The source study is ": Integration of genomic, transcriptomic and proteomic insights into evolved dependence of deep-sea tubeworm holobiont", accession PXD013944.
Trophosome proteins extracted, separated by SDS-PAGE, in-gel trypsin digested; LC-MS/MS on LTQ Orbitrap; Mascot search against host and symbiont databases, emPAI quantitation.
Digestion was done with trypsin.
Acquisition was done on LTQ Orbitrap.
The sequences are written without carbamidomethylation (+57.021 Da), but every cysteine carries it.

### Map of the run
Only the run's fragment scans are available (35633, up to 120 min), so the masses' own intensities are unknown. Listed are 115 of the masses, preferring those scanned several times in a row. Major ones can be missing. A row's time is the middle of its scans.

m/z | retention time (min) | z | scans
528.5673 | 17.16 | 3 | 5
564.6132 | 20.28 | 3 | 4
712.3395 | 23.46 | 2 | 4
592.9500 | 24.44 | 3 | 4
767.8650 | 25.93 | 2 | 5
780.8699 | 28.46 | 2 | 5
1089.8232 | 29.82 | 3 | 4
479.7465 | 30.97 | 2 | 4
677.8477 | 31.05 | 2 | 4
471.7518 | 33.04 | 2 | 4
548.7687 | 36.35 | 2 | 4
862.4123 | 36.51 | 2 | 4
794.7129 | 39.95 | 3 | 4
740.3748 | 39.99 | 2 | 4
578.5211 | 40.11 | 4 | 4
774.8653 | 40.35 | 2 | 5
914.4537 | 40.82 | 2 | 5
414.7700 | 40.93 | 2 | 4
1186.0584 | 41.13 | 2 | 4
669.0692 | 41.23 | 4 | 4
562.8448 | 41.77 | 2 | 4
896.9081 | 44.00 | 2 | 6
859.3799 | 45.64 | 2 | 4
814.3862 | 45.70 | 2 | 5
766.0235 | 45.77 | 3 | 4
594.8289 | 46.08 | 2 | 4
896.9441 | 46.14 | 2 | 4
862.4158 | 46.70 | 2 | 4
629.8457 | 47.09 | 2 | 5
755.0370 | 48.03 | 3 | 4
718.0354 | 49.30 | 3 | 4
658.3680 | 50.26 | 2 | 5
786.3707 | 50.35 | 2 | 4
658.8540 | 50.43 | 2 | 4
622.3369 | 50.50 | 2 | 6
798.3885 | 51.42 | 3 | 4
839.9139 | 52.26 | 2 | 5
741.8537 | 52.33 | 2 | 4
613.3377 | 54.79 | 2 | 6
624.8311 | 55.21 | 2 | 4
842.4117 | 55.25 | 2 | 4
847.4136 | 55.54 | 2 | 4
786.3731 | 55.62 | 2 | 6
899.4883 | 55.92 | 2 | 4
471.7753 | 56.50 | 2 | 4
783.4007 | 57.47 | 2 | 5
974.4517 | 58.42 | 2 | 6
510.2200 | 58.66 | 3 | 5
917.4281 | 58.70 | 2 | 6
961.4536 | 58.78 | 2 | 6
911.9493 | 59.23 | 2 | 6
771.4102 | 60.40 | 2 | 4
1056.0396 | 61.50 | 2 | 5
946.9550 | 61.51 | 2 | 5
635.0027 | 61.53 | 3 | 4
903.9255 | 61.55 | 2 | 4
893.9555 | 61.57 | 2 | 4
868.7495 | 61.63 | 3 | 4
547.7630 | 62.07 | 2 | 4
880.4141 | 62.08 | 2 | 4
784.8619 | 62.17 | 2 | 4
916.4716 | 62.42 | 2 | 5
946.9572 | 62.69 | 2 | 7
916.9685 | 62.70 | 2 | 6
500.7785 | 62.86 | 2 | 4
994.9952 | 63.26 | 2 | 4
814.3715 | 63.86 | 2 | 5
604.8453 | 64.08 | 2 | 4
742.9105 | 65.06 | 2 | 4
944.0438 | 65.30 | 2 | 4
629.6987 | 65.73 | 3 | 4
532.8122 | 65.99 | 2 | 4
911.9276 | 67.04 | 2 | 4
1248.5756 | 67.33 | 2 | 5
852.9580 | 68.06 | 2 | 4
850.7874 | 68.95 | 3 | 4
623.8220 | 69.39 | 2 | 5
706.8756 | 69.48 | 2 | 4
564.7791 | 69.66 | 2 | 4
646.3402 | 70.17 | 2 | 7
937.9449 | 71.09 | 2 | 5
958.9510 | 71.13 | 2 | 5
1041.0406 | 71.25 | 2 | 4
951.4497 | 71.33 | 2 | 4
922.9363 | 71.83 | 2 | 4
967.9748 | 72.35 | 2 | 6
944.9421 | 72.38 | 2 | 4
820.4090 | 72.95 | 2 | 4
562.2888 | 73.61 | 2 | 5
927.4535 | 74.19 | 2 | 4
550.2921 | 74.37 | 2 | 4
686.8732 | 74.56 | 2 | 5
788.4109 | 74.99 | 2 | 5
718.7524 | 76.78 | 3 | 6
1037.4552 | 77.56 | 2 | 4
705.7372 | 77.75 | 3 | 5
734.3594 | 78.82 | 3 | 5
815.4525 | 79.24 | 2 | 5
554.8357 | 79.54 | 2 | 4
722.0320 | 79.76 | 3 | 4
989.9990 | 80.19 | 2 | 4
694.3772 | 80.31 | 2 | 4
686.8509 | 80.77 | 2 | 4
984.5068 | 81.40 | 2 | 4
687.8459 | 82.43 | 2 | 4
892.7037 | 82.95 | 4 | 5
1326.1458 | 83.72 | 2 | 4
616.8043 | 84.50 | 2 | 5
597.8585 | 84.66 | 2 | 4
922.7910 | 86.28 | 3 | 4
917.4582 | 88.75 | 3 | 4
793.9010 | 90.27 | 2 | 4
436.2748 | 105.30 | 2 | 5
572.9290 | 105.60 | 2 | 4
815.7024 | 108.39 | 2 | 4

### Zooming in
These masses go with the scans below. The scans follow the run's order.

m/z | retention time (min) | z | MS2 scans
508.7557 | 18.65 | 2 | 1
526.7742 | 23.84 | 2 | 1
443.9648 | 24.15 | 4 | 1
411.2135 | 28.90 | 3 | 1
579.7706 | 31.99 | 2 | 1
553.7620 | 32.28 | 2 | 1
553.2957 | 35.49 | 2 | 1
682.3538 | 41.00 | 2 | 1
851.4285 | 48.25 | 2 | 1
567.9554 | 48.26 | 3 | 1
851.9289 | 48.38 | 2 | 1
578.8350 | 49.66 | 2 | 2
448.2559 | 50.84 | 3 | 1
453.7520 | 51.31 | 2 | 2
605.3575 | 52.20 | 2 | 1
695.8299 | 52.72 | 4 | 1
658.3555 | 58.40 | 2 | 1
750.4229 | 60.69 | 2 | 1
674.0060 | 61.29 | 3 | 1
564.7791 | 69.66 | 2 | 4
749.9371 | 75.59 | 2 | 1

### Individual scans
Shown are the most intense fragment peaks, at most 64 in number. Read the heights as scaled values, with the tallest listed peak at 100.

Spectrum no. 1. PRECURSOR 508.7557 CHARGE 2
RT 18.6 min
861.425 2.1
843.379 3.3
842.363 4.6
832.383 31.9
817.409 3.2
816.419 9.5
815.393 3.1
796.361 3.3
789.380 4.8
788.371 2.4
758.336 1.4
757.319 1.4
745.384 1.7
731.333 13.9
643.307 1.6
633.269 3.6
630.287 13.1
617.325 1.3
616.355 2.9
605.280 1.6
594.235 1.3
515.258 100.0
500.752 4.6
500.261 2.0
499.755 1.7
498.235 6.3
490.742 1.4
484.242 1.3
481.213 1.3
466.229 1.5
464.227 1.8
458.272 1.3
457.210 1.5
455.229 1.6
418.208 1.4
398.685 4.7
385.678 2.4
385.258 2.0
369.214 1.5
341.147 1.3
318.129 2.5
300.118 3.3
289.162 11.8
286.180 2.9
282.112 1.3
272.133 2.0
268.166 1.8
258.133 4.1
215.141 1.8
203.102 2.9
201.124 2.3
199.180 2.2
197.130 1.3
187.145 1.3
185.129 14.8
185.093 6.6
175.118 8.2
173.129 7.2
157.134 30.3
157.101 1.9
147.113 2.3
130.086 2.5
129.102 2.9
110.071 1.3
Proposed peptides:
* ALTTDPENR (99%)
Ion assignments: 157.134 (a2), 175.118 (y1), 185.093 (int. TT-H2O), 185.129 (b2), 187.145 (int. LT-CO), 197.130 (int. LT-H2O), 203.102 (int. TT), 215.141 (int. LT), 258.133 (y4^2), 268.166 (b3-H2O), 272.133 (y2-NH3), 286.180 (b3), 289.162 (y2), 300.118 (int. TTD-H2O), 318.129 (int. TTD), 341.147 (int. PEN), 369.214 (b4-H2O), 418.208 (y3), 464.227 (y8-H2O^2), 484.242 (b5-H2O), 498.235 (y4-NH3), 499.755 (precursor-H2O^2), 500.261 (precursor-H2O^2+i), 515.258 (y4), 630.287 (y5), 731.333 (y6), 832.383 (y7)

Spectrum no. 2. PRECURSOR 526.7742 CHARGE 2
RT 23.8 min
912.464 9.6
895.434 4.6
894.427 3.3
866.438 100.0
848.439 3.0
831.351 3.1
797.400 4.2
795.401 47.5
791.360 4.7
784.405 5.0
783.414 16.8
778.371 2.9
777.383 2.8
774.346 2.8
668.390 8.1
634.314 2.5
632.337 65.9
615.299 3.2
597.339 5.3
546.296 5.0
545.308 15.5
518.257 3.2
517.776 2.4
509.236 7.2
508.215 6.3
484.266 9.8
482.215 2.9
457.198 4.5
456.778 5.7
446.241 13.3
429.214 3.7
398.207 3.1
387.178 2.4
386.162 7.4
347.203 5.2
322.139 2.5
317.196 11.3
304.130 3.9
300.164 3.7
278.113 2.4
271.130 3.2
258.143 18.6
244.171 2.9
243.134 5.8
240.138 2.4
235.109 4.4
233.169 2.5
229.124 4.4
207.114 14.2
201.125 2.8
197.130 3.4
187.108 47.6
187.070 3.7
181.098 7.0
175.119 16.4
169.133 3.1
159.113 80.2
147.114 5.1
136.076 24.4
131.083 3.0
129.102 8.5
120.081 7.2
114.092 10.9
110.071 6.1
Proposed peptides:
* SVAYSVEAAR (99%)
Ion assignments: 136.076 (Y immonium), 159.113 (a2), 175.119 (y1), 187.108 (b2), 207.114 (int. AY-CO), 235.109 (int. AY), 240.138 (b3-H2O), 258.143 (b3), 300.164 (y3-NH3), 304.130 (int. AYS-H2O), 317.196 (y3), 322.139 (int. AYS), 398.207 (y7^2), 429.214 (y4-NH3), 446.241 (y4), 517.776 (precursor-H2O^2), 518.257 (precursor-NH3^2), 545.308 (y5), 615.299 (y6-NH3), 632.337 (y6), 777.383 (y7-H2O), 778.371 (y7-NH3), 795.401 (y7), 848.439 (y8-H2O), 866.438 (y8)

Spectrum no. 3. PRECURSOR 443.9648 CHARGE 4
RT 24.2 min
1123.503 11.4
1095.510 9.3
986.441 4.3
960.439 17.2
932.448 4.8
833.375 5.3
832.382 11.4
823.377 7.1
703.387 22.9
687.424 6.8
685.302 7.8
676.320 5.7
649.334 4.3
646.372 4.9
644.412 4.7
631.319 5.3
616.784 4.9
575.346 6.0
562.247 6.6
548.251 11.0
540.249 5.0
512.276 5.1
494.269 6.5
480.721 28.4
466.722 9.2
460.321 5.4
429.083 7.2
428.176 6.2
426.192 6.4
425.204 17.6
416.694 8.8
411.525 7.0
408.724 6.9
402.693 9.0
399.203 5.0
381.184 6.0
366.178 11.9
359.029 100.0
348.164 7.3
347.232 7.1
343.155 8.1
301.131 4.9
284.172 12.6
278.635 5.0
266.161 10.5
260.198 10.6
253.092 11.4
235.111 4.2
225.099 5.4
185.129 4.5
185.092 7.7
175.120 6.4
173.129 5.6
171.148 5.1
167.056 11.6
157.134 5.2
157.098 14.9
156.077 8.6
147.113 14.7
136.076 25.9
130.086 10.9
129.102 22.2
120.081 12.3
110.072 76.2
Proposed peptides:
* HFRDEFQYHIDHK isolated at M+1 (99%)
Ion assignments: 110.072 (H immonium), 120.081 (F immonium), 129.102 (y1-H2O), 130.086 (y1-NH3), 136.076 (Y immonium), 147.113 (y1), 266.161 (y2-H2O), 278.635 (b4^2), 284.172 (y2), 343.155 (b5^2), 366.178 (int. HID), 381.184 (y3-H2O), 399.203 (y3), 416.694 (b6^2), 480.721 (b7^2), 494.269 (y4-H2O), 512.276 (y4), 548.251 (int. FRDE), 562.247 (b8^2), 631.319 (y5-H2O), 649.334 (y5), 685.302 (b5), 832.382 (b6), 960.439 (b7), 1095.510 (a8), 1123.503 (b8)

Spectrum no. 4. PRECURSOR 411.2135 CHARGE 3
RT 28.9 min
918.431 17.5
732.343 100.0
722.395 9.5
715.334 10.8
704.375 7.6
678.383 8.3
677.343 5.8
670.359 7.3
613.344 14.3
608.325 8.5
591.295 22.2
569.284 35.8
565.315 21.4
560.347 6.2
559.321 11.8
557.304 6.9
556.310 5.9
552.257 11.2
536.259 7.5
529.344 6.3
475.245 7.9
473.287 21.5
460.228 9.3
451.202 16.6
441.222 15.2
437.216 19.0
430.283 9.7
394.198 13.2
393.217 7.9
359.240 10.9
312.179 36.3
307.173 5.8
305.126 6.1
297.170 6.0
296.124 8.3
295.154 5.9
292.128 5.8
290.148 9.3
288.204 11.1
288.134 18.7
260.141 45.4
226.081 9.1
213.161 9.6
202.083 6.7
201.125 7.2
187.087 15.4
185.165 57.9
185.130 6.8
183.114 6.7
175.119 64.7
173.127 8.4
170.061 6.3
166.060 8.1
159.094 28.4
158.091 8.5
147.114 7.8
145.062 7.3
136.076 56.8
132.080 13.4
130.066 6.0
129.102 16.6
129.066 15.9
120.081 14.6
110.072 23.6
Proposed peptides:
* IVTWYQEHR (99%)
Ion assignments: 110.072 (H immonium), 136.076 (Y immonium), 158.091 (y1-NH3), 159.094 (W immonium), 175.119 (y1), 183.114 (int. VT-H2O), 185.165 (a2), 201.125 (int. VT), 213.161 (b2), 260.141 (int. TW-CO), 288.134 (int. TW), 292.128 (int. YQ), 295.154 (y2-NH3), 312.179 (y2), 441.222 (y3), 451.202 (y6-NH3^2), 552.257 (y4-NH3), 569.284 (y4), 732.343 (y5), 918.431 (y6)

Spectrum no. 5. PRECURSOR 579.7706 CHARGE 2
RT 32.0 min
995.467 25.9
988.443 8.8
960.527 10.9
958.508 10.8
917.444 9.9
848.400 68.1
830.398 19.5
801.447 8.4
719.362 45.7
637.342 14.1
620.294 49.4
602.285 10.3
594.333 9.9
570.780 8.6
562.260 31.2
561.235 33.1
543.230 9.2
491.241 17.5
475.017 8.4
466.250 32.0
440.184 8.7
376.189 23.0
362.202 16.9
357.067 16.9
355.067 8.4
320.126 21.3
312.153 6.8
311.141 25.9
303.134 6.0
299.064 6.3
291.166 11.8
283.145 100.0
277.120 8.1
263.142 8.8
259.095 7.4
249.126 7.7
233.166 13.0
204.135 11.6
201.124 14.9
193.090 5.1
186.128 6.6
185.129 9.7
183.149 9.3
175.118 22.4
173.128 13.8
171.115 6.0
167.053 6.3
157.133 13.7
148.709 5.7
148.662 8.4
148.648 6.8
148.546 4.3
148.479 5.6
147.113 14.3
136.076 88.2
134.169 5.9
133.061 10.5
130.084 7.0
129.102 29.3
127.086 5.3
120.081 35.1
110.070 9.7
Proposed peptides:
* YFEVEEASGK (99%)
Ion assignments: 120.081 (F immonium), 129.102 (y1-H2O), 130.084 (y1-NH3), 136.076 (Y immonium), 147.113 (y1), 204.135 (y2), 249.126 (int. FE-CO), 259.095 (int. EE), 277.120 (int. FE), 283.145 (a2), 291.166 (y3), 311.141 (b2), 362.202 (y4), 376.189 (int. FEV), 440.184 (b3), 491.241 (y5), 602.285 (y6-H2O), 620.294 (y6), 719.362 (y7), 830.398 (y8-H2O), 848.400 (y8), 995.467 (y9)

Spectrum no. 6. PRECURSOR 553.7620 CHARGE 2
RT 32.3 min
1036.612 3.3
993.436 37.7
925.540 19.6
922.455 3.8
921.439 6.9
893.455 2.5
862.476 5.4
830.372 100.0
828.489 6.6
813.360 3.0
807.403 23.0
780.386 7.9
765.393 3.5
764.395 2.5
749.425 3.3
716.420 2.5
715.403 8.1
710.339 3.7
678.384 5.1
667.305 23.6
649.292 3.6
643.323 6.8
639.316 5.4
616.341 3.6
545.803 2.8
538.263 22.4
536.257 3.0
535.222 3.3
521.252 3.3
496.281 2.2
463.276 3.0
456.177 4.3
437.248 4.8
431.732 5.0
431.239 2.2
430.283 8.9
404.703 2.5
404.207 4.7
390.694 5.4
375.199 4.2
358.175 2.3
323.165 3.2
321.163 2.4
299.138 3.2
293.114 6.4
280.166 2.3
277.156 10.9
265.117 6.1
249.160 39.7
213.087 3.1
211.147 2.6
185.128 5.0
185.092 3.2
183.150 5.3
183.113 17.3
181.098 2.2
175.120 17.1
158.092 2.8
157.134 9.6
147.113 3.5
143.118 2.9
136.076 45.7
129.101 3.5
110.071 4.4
Proposed peptides:
* IYYEYAER (99%)
Ion assignments: 136.076 (Y immonium), 158.092 (y1-NH3), 175.120 (y1), 249.160 (a2), 277.156 (b2), 293.114 (int. YE), 358.175 (y3-NH3), 375.199 (y3), 456.177 (int. YYE), 538.263 (y4), 649.292 (y5-H2O), 667.305 (y5), 830.372 (y6), 993.436 (y7)

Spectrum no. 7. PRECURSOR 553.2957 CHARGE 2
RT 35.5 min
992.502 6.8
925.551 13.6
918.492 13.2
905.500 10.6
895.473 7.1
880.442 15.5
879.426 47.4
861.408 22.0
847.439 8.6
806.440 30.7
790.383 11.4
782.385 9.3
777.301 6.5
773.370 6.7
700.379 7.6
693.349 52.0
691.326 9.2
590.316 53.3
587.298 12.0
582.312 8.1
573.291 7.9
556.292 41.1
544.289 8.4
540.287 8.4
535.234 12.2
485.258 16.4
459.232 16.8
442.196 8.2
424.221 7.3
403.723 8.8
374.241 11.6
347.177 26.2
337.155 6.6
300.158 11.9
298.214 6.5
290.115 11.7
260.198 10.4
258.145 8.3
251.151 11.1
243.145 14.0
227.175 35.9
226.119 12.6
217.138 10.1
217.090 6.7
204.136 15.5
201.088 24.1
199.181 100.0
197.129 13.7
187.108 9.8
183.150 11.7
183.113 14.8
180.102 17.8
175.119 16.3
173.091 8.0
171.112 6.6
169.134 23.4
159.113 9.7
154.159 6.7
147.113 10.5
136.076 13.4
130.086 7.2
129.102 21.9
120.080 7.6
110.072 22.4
Proposed peptides:
* EAVLHAYFR (99%)
Ion assignments: 110.072 (H immonium), 120.080 (F immonium), 136.076 (Y immonium), 173.091 (a2), 175.119 (y1), 201.088 (b2), 300.158 (b3), 347.177 (y5^2), 403.723 (y6^2), 485.258 (y3), 544.289 (precursor-H2O^2), 556.292 (y4), 693.349 (y5), 806.440 (y6), 905.500 (y7)

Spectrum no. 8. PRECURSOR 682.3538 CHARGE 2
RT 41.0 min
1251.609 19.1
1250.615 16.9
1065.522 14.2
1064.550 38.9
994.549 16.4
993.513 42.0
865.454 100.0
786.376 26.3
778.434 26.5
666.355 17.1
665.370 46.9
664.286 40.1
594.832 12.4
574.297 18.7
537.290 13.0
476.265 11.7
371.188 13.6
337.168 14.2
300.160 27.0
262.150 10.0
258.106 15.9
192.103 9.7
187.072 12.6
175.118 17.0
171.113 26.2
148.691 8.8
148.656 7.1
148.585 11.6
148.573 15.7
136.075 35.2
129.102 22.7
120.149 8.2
Proposed peptides:
* LGEAQSLQQFSR (99%)
Ion assignments: 171.113 (b2), 175.118 (y1), 187.072 (int. GE), 262.150 (y2), 300.160 (b3), 371.188 (b4), 778.434 (y6), 865.454 (y7), 993.513 (y8), 1064.550 (y9), 1250.615 (y11), 1251.609 (y11+i)

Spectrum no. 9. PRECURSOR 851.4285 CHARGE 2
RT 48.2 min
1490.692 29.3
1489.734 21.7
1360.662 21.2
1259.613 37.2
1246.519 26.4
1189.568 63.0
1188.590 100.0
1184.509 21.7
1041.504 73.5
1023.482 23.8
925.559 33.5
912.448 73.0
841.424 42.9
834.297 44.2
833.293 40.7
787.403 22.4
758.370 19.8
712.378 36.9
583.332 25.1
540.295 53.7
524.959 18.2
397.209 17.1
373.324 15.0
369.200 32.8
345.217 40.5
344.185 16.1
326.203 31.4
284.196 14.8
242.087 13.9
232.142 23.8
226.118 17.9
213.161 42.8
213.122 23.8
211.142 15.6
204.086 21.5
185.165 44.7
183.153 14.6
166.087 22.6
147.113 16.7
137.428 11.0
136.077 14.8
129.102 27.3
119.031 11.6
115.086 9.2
Proposed peptides:
* VLETAFEAEETIHGR (99%)
Ion assignments: 185.165 (a2), 213.161 (b2), 232.142 (y2), 344.185 (int. LET), 369.200 (y3), 583.332 (y5), 712.378 (y6), 841.424 (y7), 912.448 (y8), 1023.482 (y9-H2O), 1041.504 (y9), 1259.613 (y11), 1360.662 (y12)

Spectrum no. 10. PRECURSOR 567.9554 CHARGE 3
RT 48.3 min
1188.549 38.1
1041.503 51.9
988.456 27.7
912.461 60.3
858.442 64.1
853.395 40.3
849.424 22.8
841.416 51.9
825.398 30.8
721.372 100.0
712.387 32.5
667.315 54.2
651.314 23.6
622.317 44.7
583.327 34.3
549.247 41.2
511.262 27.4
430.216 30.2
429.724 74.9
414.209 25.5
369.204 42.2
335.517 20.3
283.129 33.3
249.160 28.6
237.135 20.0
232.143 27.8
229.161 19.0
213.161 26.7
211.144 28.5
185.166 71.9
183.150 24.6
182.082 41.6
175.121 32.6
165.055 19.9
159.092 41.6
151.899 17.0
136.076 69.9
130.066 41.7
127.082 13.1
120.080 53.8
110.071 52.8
The same neutral mass as scan 9, in a different charge state and at about the same time. The peaks in common include scan 9's b2, y2, y3, y5, y6, y7, y8 and y9.
Proposed peptides:
* VLETAFEAEETIHGR (99%)
Ion assignments: 110.071 (H immonium), 120.080 (F immonium), 175.121 (y1), 185.166 (a2), 213.161 (b2), 232.143 (y2), 369.204 (y3), 583.327 (y5), 712.387 (y6), 841.416 (y7), 912.461 (y8), 1041.503 (y9), 1188.549 (y10)

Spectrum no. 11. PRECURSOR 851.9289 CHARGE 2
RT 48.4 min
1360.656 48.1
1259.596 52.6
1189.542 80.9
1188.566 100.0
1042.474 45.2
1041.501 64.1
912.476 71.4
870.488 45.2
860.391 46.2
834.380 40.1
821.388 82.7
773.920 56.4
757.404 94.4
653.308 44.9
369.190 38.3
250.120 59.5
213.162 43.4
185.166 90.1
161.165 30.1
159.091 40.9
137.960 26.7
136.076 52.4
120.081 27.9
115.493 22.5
Proposed peptides:
* VLETAFEAEETIHGR isolated at M+1 (90%)
Ion assignments: 120.081 (F immonium), 185.166 (a2), 213.162 (b2), 1041.501 (y9), 1188.566 (y10), 1259.596 (y11), 1360.656 (y12)

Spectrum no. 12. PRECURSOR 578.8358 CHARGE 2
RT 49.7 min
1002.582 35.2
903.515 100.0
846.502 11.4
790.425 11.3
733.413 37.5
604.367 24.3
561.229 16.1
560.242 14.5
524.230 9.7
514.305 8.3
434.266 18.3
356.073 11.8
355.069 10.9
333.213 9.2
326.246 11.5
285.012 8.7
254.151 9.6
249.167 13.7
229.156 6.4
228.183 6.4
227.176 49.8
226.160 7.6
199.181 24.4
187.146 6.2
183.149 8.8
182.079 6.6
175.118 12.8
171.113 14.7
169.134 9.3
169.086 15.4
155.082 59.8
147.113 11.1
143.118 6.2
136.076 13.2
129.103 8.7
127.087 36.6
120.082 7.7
Proposed peptides:
* GPVGLEGLTSVK (99%)
Ion assignments: 127.087 (a2), 129.103 (y1-H2O), 143.118 (int. GL-CO), 147.113 (y1), 155.082 (b2), 171.113 (int. GL), 229.156 (y2-NH3), 254.151 (b3), 333.213 (y3), 434.266 (y4), 604.367 (y6), 733.413 (y7), 846.502 (y8), 903.515 (y9), 1002.582 (y10)

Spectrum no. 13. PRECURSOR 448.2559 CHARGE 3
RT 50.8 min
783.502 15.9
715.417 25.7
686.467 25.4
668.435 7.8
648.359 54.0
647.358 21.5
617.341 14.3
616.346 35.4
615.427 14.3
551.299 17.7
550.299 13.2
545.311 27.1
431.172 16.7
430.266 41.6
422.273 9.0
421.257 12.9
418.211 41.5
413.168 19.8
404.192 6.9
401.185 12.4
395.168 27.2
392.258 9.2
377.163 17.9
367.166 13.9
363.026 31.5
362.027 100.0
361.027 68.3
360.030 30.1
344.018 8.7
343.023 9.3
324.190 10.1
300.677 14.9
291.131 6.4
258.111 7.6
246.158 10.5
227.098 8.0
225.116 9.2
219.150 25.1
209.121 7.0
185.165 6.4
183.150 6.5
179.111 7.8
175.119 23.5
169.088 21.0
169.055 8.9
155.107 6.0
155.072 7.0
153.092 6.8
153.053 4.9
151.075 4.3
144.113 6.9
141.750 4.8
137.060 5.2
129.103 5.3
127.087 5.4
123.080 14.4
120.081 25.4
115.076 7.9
Proposed peptides: unidentified

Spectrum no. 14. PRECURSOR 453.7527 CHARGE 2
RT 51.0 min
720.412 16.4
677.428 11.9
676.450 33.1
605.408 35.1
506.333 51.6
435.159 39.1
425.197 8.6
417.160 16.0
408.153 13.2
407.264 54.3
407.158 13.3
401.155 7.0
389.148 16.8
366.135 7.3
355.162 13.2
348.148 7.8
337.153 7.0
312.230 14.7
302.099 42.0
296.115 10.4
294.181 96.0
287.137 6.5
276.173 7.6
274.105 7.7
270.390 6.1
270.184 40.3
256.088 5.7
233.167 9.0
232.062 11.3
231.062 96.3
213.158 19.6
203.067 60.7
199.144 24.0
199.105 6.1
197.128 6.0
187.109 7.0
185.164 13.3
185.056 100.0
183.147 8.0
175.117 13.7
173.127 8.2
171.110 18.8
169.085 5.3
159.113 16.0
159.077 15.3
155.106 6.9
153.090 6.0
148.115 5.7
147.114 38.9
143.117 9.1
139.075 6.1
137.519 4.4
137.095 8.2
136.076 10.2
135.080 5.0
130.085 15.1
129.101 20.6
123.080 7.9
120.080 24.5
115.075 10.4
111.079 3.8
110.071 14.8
Proposed peptides:
* DDAVVLFK (99%)
Ion assignments: 120.080 (F immonium), 129.101 (y1-H2O), 130.085 (y1-NH3), 147.114 (y1), 185.164 (int. VL-CO), 199.144 (int. VV), 203.067 (a2), 213.158 (int. VL), 231.062 (b2), 270.184 (int. AVV), 274.105 (a3), 276.173 (y2-H2O), 294.181 (y2), 302.099 (b3), 312.230 (int. VVL), 407.264 (y3), 506.333 (y4), 605.408 (y5), 676.450 (y6)

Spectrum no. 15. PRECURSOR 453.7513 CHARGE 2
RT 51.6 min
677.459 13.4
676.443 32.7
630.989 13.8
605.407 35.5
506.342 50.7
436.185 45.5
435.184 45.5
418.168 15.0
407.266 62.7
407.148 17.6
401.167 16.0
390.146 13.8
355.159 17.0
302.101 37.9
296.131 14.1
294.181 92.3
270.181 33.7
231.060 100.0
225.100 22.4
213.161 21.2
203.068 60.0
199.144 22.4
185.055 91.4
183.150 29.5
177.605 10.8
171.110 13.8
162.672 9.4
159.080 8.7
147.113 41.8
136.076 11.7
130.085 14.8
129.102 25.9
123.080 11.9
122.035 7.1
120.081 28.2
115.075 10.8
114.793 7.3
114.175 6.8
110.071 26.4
Same precursor as scan 14. Recurring here: that scan's b2, b3, y1, y2, y3, y4, y5 and y6.
Proposed peptides:
* DDAVVLFK (99%)
Ion assignments: 120.081 (F immonium), 129.102 (y1-H2O), 130.085 (y1-NH3), 147.113 (y1), 199.144 (int. VV), 203.068 (a2), 213.161 (int. VL), 231.060 (b2), 270.181 (int. AVV), 294.181 (y2), 302.101 (b3), 401.167 (b4), 407.266 (y3), 506.342 (y4), 605.407 (y5), 676.443 (y6)

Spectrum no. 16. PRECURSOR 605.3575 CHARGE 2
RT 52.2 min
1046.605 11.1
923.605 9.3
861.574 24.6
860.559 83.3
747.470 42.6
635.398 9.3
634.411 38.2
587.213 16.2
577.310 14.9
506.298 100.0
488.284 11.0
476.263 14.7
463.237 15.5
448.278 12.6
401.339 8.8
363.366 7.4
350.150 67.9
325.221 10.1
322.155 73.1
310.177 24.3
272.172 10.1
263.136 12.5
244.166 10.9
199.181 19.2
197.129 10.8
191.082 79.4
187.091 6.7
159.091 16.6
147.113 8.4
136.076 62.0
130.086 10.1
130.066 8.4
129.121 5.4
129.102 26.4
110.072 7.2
Proposed peptides:
* YWLIKPVYK (99%)
Ion assignments: 129.102 (y1-H2O), 130.086 (y1-NH3), 136.076 (Y immonium), 147.113 (y1), 159.091 (W immonium), 197.129 (int. PV), 310.177 (y2), 322.155 (a2), 350.150 (b2), 463.237 (b3), 488.284 (y4-H2O), 506.298 (y4), 747.470 (y6), 860.559 (y7)

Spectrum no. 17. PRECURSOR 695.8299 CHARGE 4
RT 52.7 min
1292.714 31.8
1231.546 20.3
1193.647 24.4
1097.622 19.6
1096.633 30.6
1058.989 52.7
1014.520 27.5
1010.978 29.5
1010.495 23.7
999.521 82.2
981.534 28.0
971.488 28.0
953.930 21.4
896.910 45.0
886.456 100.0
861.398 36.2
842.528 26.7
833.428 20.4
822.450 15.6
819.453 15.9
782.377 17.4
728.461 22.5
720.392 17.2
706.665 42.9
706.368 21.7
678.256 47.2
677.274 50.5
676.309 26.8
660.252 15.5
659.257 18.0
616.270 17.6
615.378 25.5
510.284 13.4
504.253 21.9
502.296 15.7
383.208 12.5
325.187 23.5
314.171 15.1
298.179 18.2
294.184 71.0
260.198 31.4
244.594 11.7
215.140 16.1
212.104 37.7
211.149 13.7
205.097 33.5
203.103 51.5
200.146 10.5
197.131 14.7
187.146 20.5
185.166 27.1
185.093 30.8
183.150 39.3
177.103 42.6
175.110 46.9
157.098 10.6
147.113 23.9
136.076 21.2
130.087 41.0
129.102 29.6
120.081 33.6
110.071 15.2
Proposed peptides:
* TTIGFGSPNLAGTHDCHGAPLGDDEIK (90%)
Ion assignments: 110.071 (H immonium), 120.081 (F immonium), 129.102 (y1-H2O), 130.087 (y1-NH3), 147.113 (y1), 175.110 (a2), 185.093 (b2-H2O), 203.103 (b2), 260.198 (y2), 298.179 (b3-H2O), 325.187 (int. PNL), 676.309 (y6), 861.398 (y16^2), 886.456 (y8), 896.910 (y17^2), 971.488 (b10-NH3), 1014.520 (y10), 1058.989 (y20^2)

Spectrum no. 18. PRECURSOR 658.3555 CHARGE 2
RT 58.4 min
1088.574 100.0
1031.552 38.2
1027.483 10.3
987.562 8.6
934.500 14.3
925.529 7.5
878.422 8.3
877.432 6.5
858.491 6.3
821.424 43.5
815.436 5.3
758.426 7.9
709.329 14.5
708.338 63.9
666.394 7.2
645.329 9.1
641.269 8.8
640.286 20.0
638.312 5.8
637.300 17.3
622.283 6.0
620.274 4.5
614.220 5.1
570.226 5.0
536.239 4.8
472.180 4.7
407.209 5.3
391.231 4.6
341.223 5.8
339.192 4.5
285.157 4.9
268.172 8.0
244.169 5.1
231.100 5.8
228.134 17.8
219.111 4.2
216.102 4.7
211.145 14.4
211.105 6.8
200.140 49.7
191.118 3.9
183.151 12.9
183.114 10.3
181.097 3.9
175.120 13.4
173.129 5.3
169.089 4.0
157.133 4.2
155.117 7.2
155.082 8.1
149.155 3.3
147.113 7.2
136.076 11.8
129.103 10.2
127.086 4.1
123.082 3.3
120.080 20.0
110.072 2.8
Proposed peptides:
* NIGPLIATEMTR (99%)
Ion assignments: 127.086 (int. GP-CO), 155.082 (int. GP), 175.120 (y1), 183.151 (int. PL-CO), 200.140 (a2), 211.105 (b2-NH3), 211.145 (int. PL), 228.134 (b2), 231.100 (int. TE), 285.157 (b3), 407.209 (y3), 620.274 (y5-NH3), 637.300 (y5), 708.338 (y6), 821.424 (y7), 934.500 (y8), 1031.552 (y9), 1088.574 (y10)

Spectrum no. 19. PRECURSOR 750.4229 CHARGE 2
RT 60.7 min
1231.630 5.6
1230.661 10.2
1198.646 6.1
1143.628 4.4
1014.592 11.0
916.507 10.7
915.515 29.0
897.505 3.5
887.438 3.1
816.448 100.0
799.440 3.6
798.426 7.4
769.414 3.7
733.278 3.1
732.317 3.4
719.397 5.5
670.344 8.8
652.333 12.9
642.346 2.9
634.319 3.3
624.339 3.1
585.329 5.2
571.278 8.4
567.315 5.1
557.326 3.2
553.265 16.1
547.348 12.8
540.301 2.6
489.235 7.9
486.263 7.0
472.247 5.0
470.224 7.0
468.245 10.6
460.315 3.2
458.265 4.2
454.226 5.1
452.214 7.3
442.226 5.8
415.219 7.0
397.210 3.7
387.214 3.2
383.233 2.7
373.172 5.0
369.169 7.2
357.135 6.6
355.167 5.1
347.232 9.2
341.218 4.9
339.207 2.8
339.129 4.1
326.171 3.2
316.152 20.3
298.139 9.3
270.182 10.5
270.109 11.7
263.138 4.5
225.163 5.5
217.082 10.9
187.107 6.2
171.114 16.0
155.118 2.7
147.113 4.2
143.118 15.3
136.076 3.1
Proposed peptides:
* GIVSEVVPGDSLTVK (99%)
Ion assignments: 143.118 (a2), 147.113 (y1), 171.114 (b2), 187.107 (int. VS), 217.082 (int. SE), 270.109 (int. PGD), 270.182 (b3), 298.139 (int. VSE-H2O), 316.152 (int. VSE), 339.207 (b4-H2O), 347.232 (y3), 373.172 (int. GDSL), 415.219 (int. VSEV), 458.265 (y9^2), 460.315 (y4), 468.245 (b5-H2O), 470.224 (int. PGDSL), 486.263 (b5), 547.348 (y5), 567.315 (b6-H2O), 571.278 (int. PGDSLT), 585.329 (b6), 719.397 (y7), 798.426 (y8-H2O), 816.448 (y8), 897.505 (y9-H2O), 915.515 (y9), 1014.592 (y10), 1143.628 (y11), 1230.661 (y12)

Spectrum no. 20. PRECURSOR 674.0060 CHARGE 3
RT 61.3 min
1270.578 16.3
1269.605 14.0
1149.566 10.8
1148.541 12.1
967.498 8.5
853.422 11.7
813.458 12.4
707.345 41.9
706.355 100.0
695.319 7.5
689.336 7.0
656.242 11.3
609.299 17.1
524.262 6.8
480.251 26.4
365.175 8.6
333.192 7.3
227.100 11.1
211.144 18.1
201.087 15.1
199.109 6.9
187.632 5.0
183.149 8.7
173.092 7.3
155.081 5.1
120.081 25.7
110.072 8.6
Proposed peptides:
* EAISVLHSTNNFPEFTGR isolated at M+1 (85%)
Ion assignments: 110.072 (H immonium), 120.081 (F immonium), 173.092 (a2), 201.087 (b2), 333.192 (y3), 480.251 (y4), 609.299 (y5), 689.336 (y6-NH3), 695.319 (y12-NH3^2), 706.355 (y6), 853.422 (y7), 1149.566 (b11-NH3), 1269.605 (y11)

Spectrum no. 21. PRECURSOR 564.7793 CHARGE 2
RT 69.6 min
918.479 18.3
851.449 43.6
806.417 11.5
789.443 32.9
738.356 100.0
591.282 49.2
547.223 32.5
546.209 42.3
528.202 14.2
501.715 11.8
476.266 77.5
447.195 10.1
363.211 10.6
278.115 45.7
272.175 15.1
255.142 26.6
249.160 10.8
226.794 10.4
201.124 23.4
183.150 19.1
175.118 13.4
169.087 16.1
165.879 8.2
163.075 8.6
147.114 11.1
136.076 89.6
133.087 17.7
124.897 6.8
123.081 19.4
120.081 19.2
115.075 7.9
Proposed peptides:
* GGYLFDGFPR (99%)
Ion assignments: 120.081 (F immonium), 136.076 (Y immonium), 175.118 (y1), 255.142 (y2-NH3), 272.175 (y2), 278.115 (b3), 476.266 (y4), 591.282 (y5), 738.356 (y6), 851.449 (y7)

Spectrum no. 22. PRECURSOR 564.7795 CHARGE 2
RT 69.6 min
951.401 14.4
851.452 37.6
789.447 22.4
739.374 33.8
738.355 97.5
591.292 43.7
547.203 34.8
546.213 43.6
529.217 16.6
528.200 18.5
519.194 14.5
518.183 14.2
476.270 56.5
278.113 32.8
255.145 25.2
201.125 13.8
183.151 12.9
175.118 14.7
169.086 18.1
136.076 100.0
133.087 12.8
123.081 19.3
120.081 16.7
Same precursor as scan 21 and at about the same time. The peaks in common include scan 21's b3, y1, y4, y5, y6 and y7.
Proposed peptides:
* GGYLFDGFPR (99%)
Ion assignments: 120.081 (F immonium), 136.076 (Y immonium), 175.118 (y1), 255.145 (y2-NH3), 278.113 (b3), 476.270 (y4), 591.292 (y5), 738.355 (y6), 851.452 (y7)

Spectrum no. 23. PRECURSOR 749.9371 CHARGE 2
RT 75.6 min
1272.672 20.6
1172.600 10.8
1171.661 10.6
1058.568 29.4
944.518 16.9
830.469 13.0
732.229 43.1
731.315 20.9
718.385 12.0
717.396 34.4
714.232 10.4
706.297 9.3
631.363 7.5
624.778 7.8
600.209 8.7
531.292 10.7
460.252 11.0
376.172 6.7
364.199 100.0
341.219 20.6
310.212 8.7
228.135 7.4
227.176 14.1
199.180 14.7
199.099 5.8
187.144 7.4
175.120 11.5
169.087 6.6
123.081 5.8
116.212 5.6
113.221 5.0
Proposed peptides:
* ILTLNNISVAGLDR (99%)
Ion assignments: 175.120 (y1), 199.180 (a2), 227.176 (b2), 228.135 (int. VAG), 310.212 (b3-H2O), 341.219 (int. VAGL), 460.252 (y4), 531.292 (y5), 717.396 (y7), 830.469 (y8), 944.518 (y9), 1058.568 (y10), 1171.661 (y11), 1272.672 (y12)

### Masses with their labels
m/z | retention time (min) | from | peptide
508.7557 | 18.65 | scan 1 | ALTTDPENR
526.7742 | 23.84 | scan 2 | SVAYSVEAAR
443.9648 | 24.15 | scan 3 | HFRDEFQYHIDHK isolated at M+1
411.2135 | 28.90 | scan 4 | IVTWYQEHR
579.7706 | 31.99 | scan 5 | YFEVEEASGK
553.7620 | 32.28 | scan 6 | IYYEYAER
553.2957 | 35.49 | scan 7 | EAVLHAYFR
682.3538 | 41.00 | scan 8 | LGEAQSLQQFSR
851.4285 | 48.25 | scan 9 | VLETAFEAEETIHGR
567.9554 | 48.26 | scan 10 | VLETAFEAEETIHGR
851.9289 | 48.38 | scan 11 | VLETAFEAEETIHGR isolated at M+1
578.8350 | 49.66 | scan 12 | GPVGLEGLTSVK
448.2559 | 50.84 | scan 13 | unknown
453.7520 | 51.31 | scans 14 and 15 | DDAVVLFK
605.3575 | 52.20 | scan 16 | YWLIKPVYK
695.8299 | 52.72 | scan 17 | TTIGFGSPNLAGTHDCHGAPLGDDEIK
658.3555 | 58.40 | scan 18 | NIGPLIATEMTR
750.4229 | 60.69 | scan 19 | GIVSEVVPGDSLTVK
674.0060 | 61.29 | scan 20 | EAISVLHSTNNFPEFTGR isolated at M+1
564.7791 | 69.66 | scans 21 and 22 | GGYLFDGFPR
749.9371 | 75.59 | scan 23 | ILTLNNISVAGLDR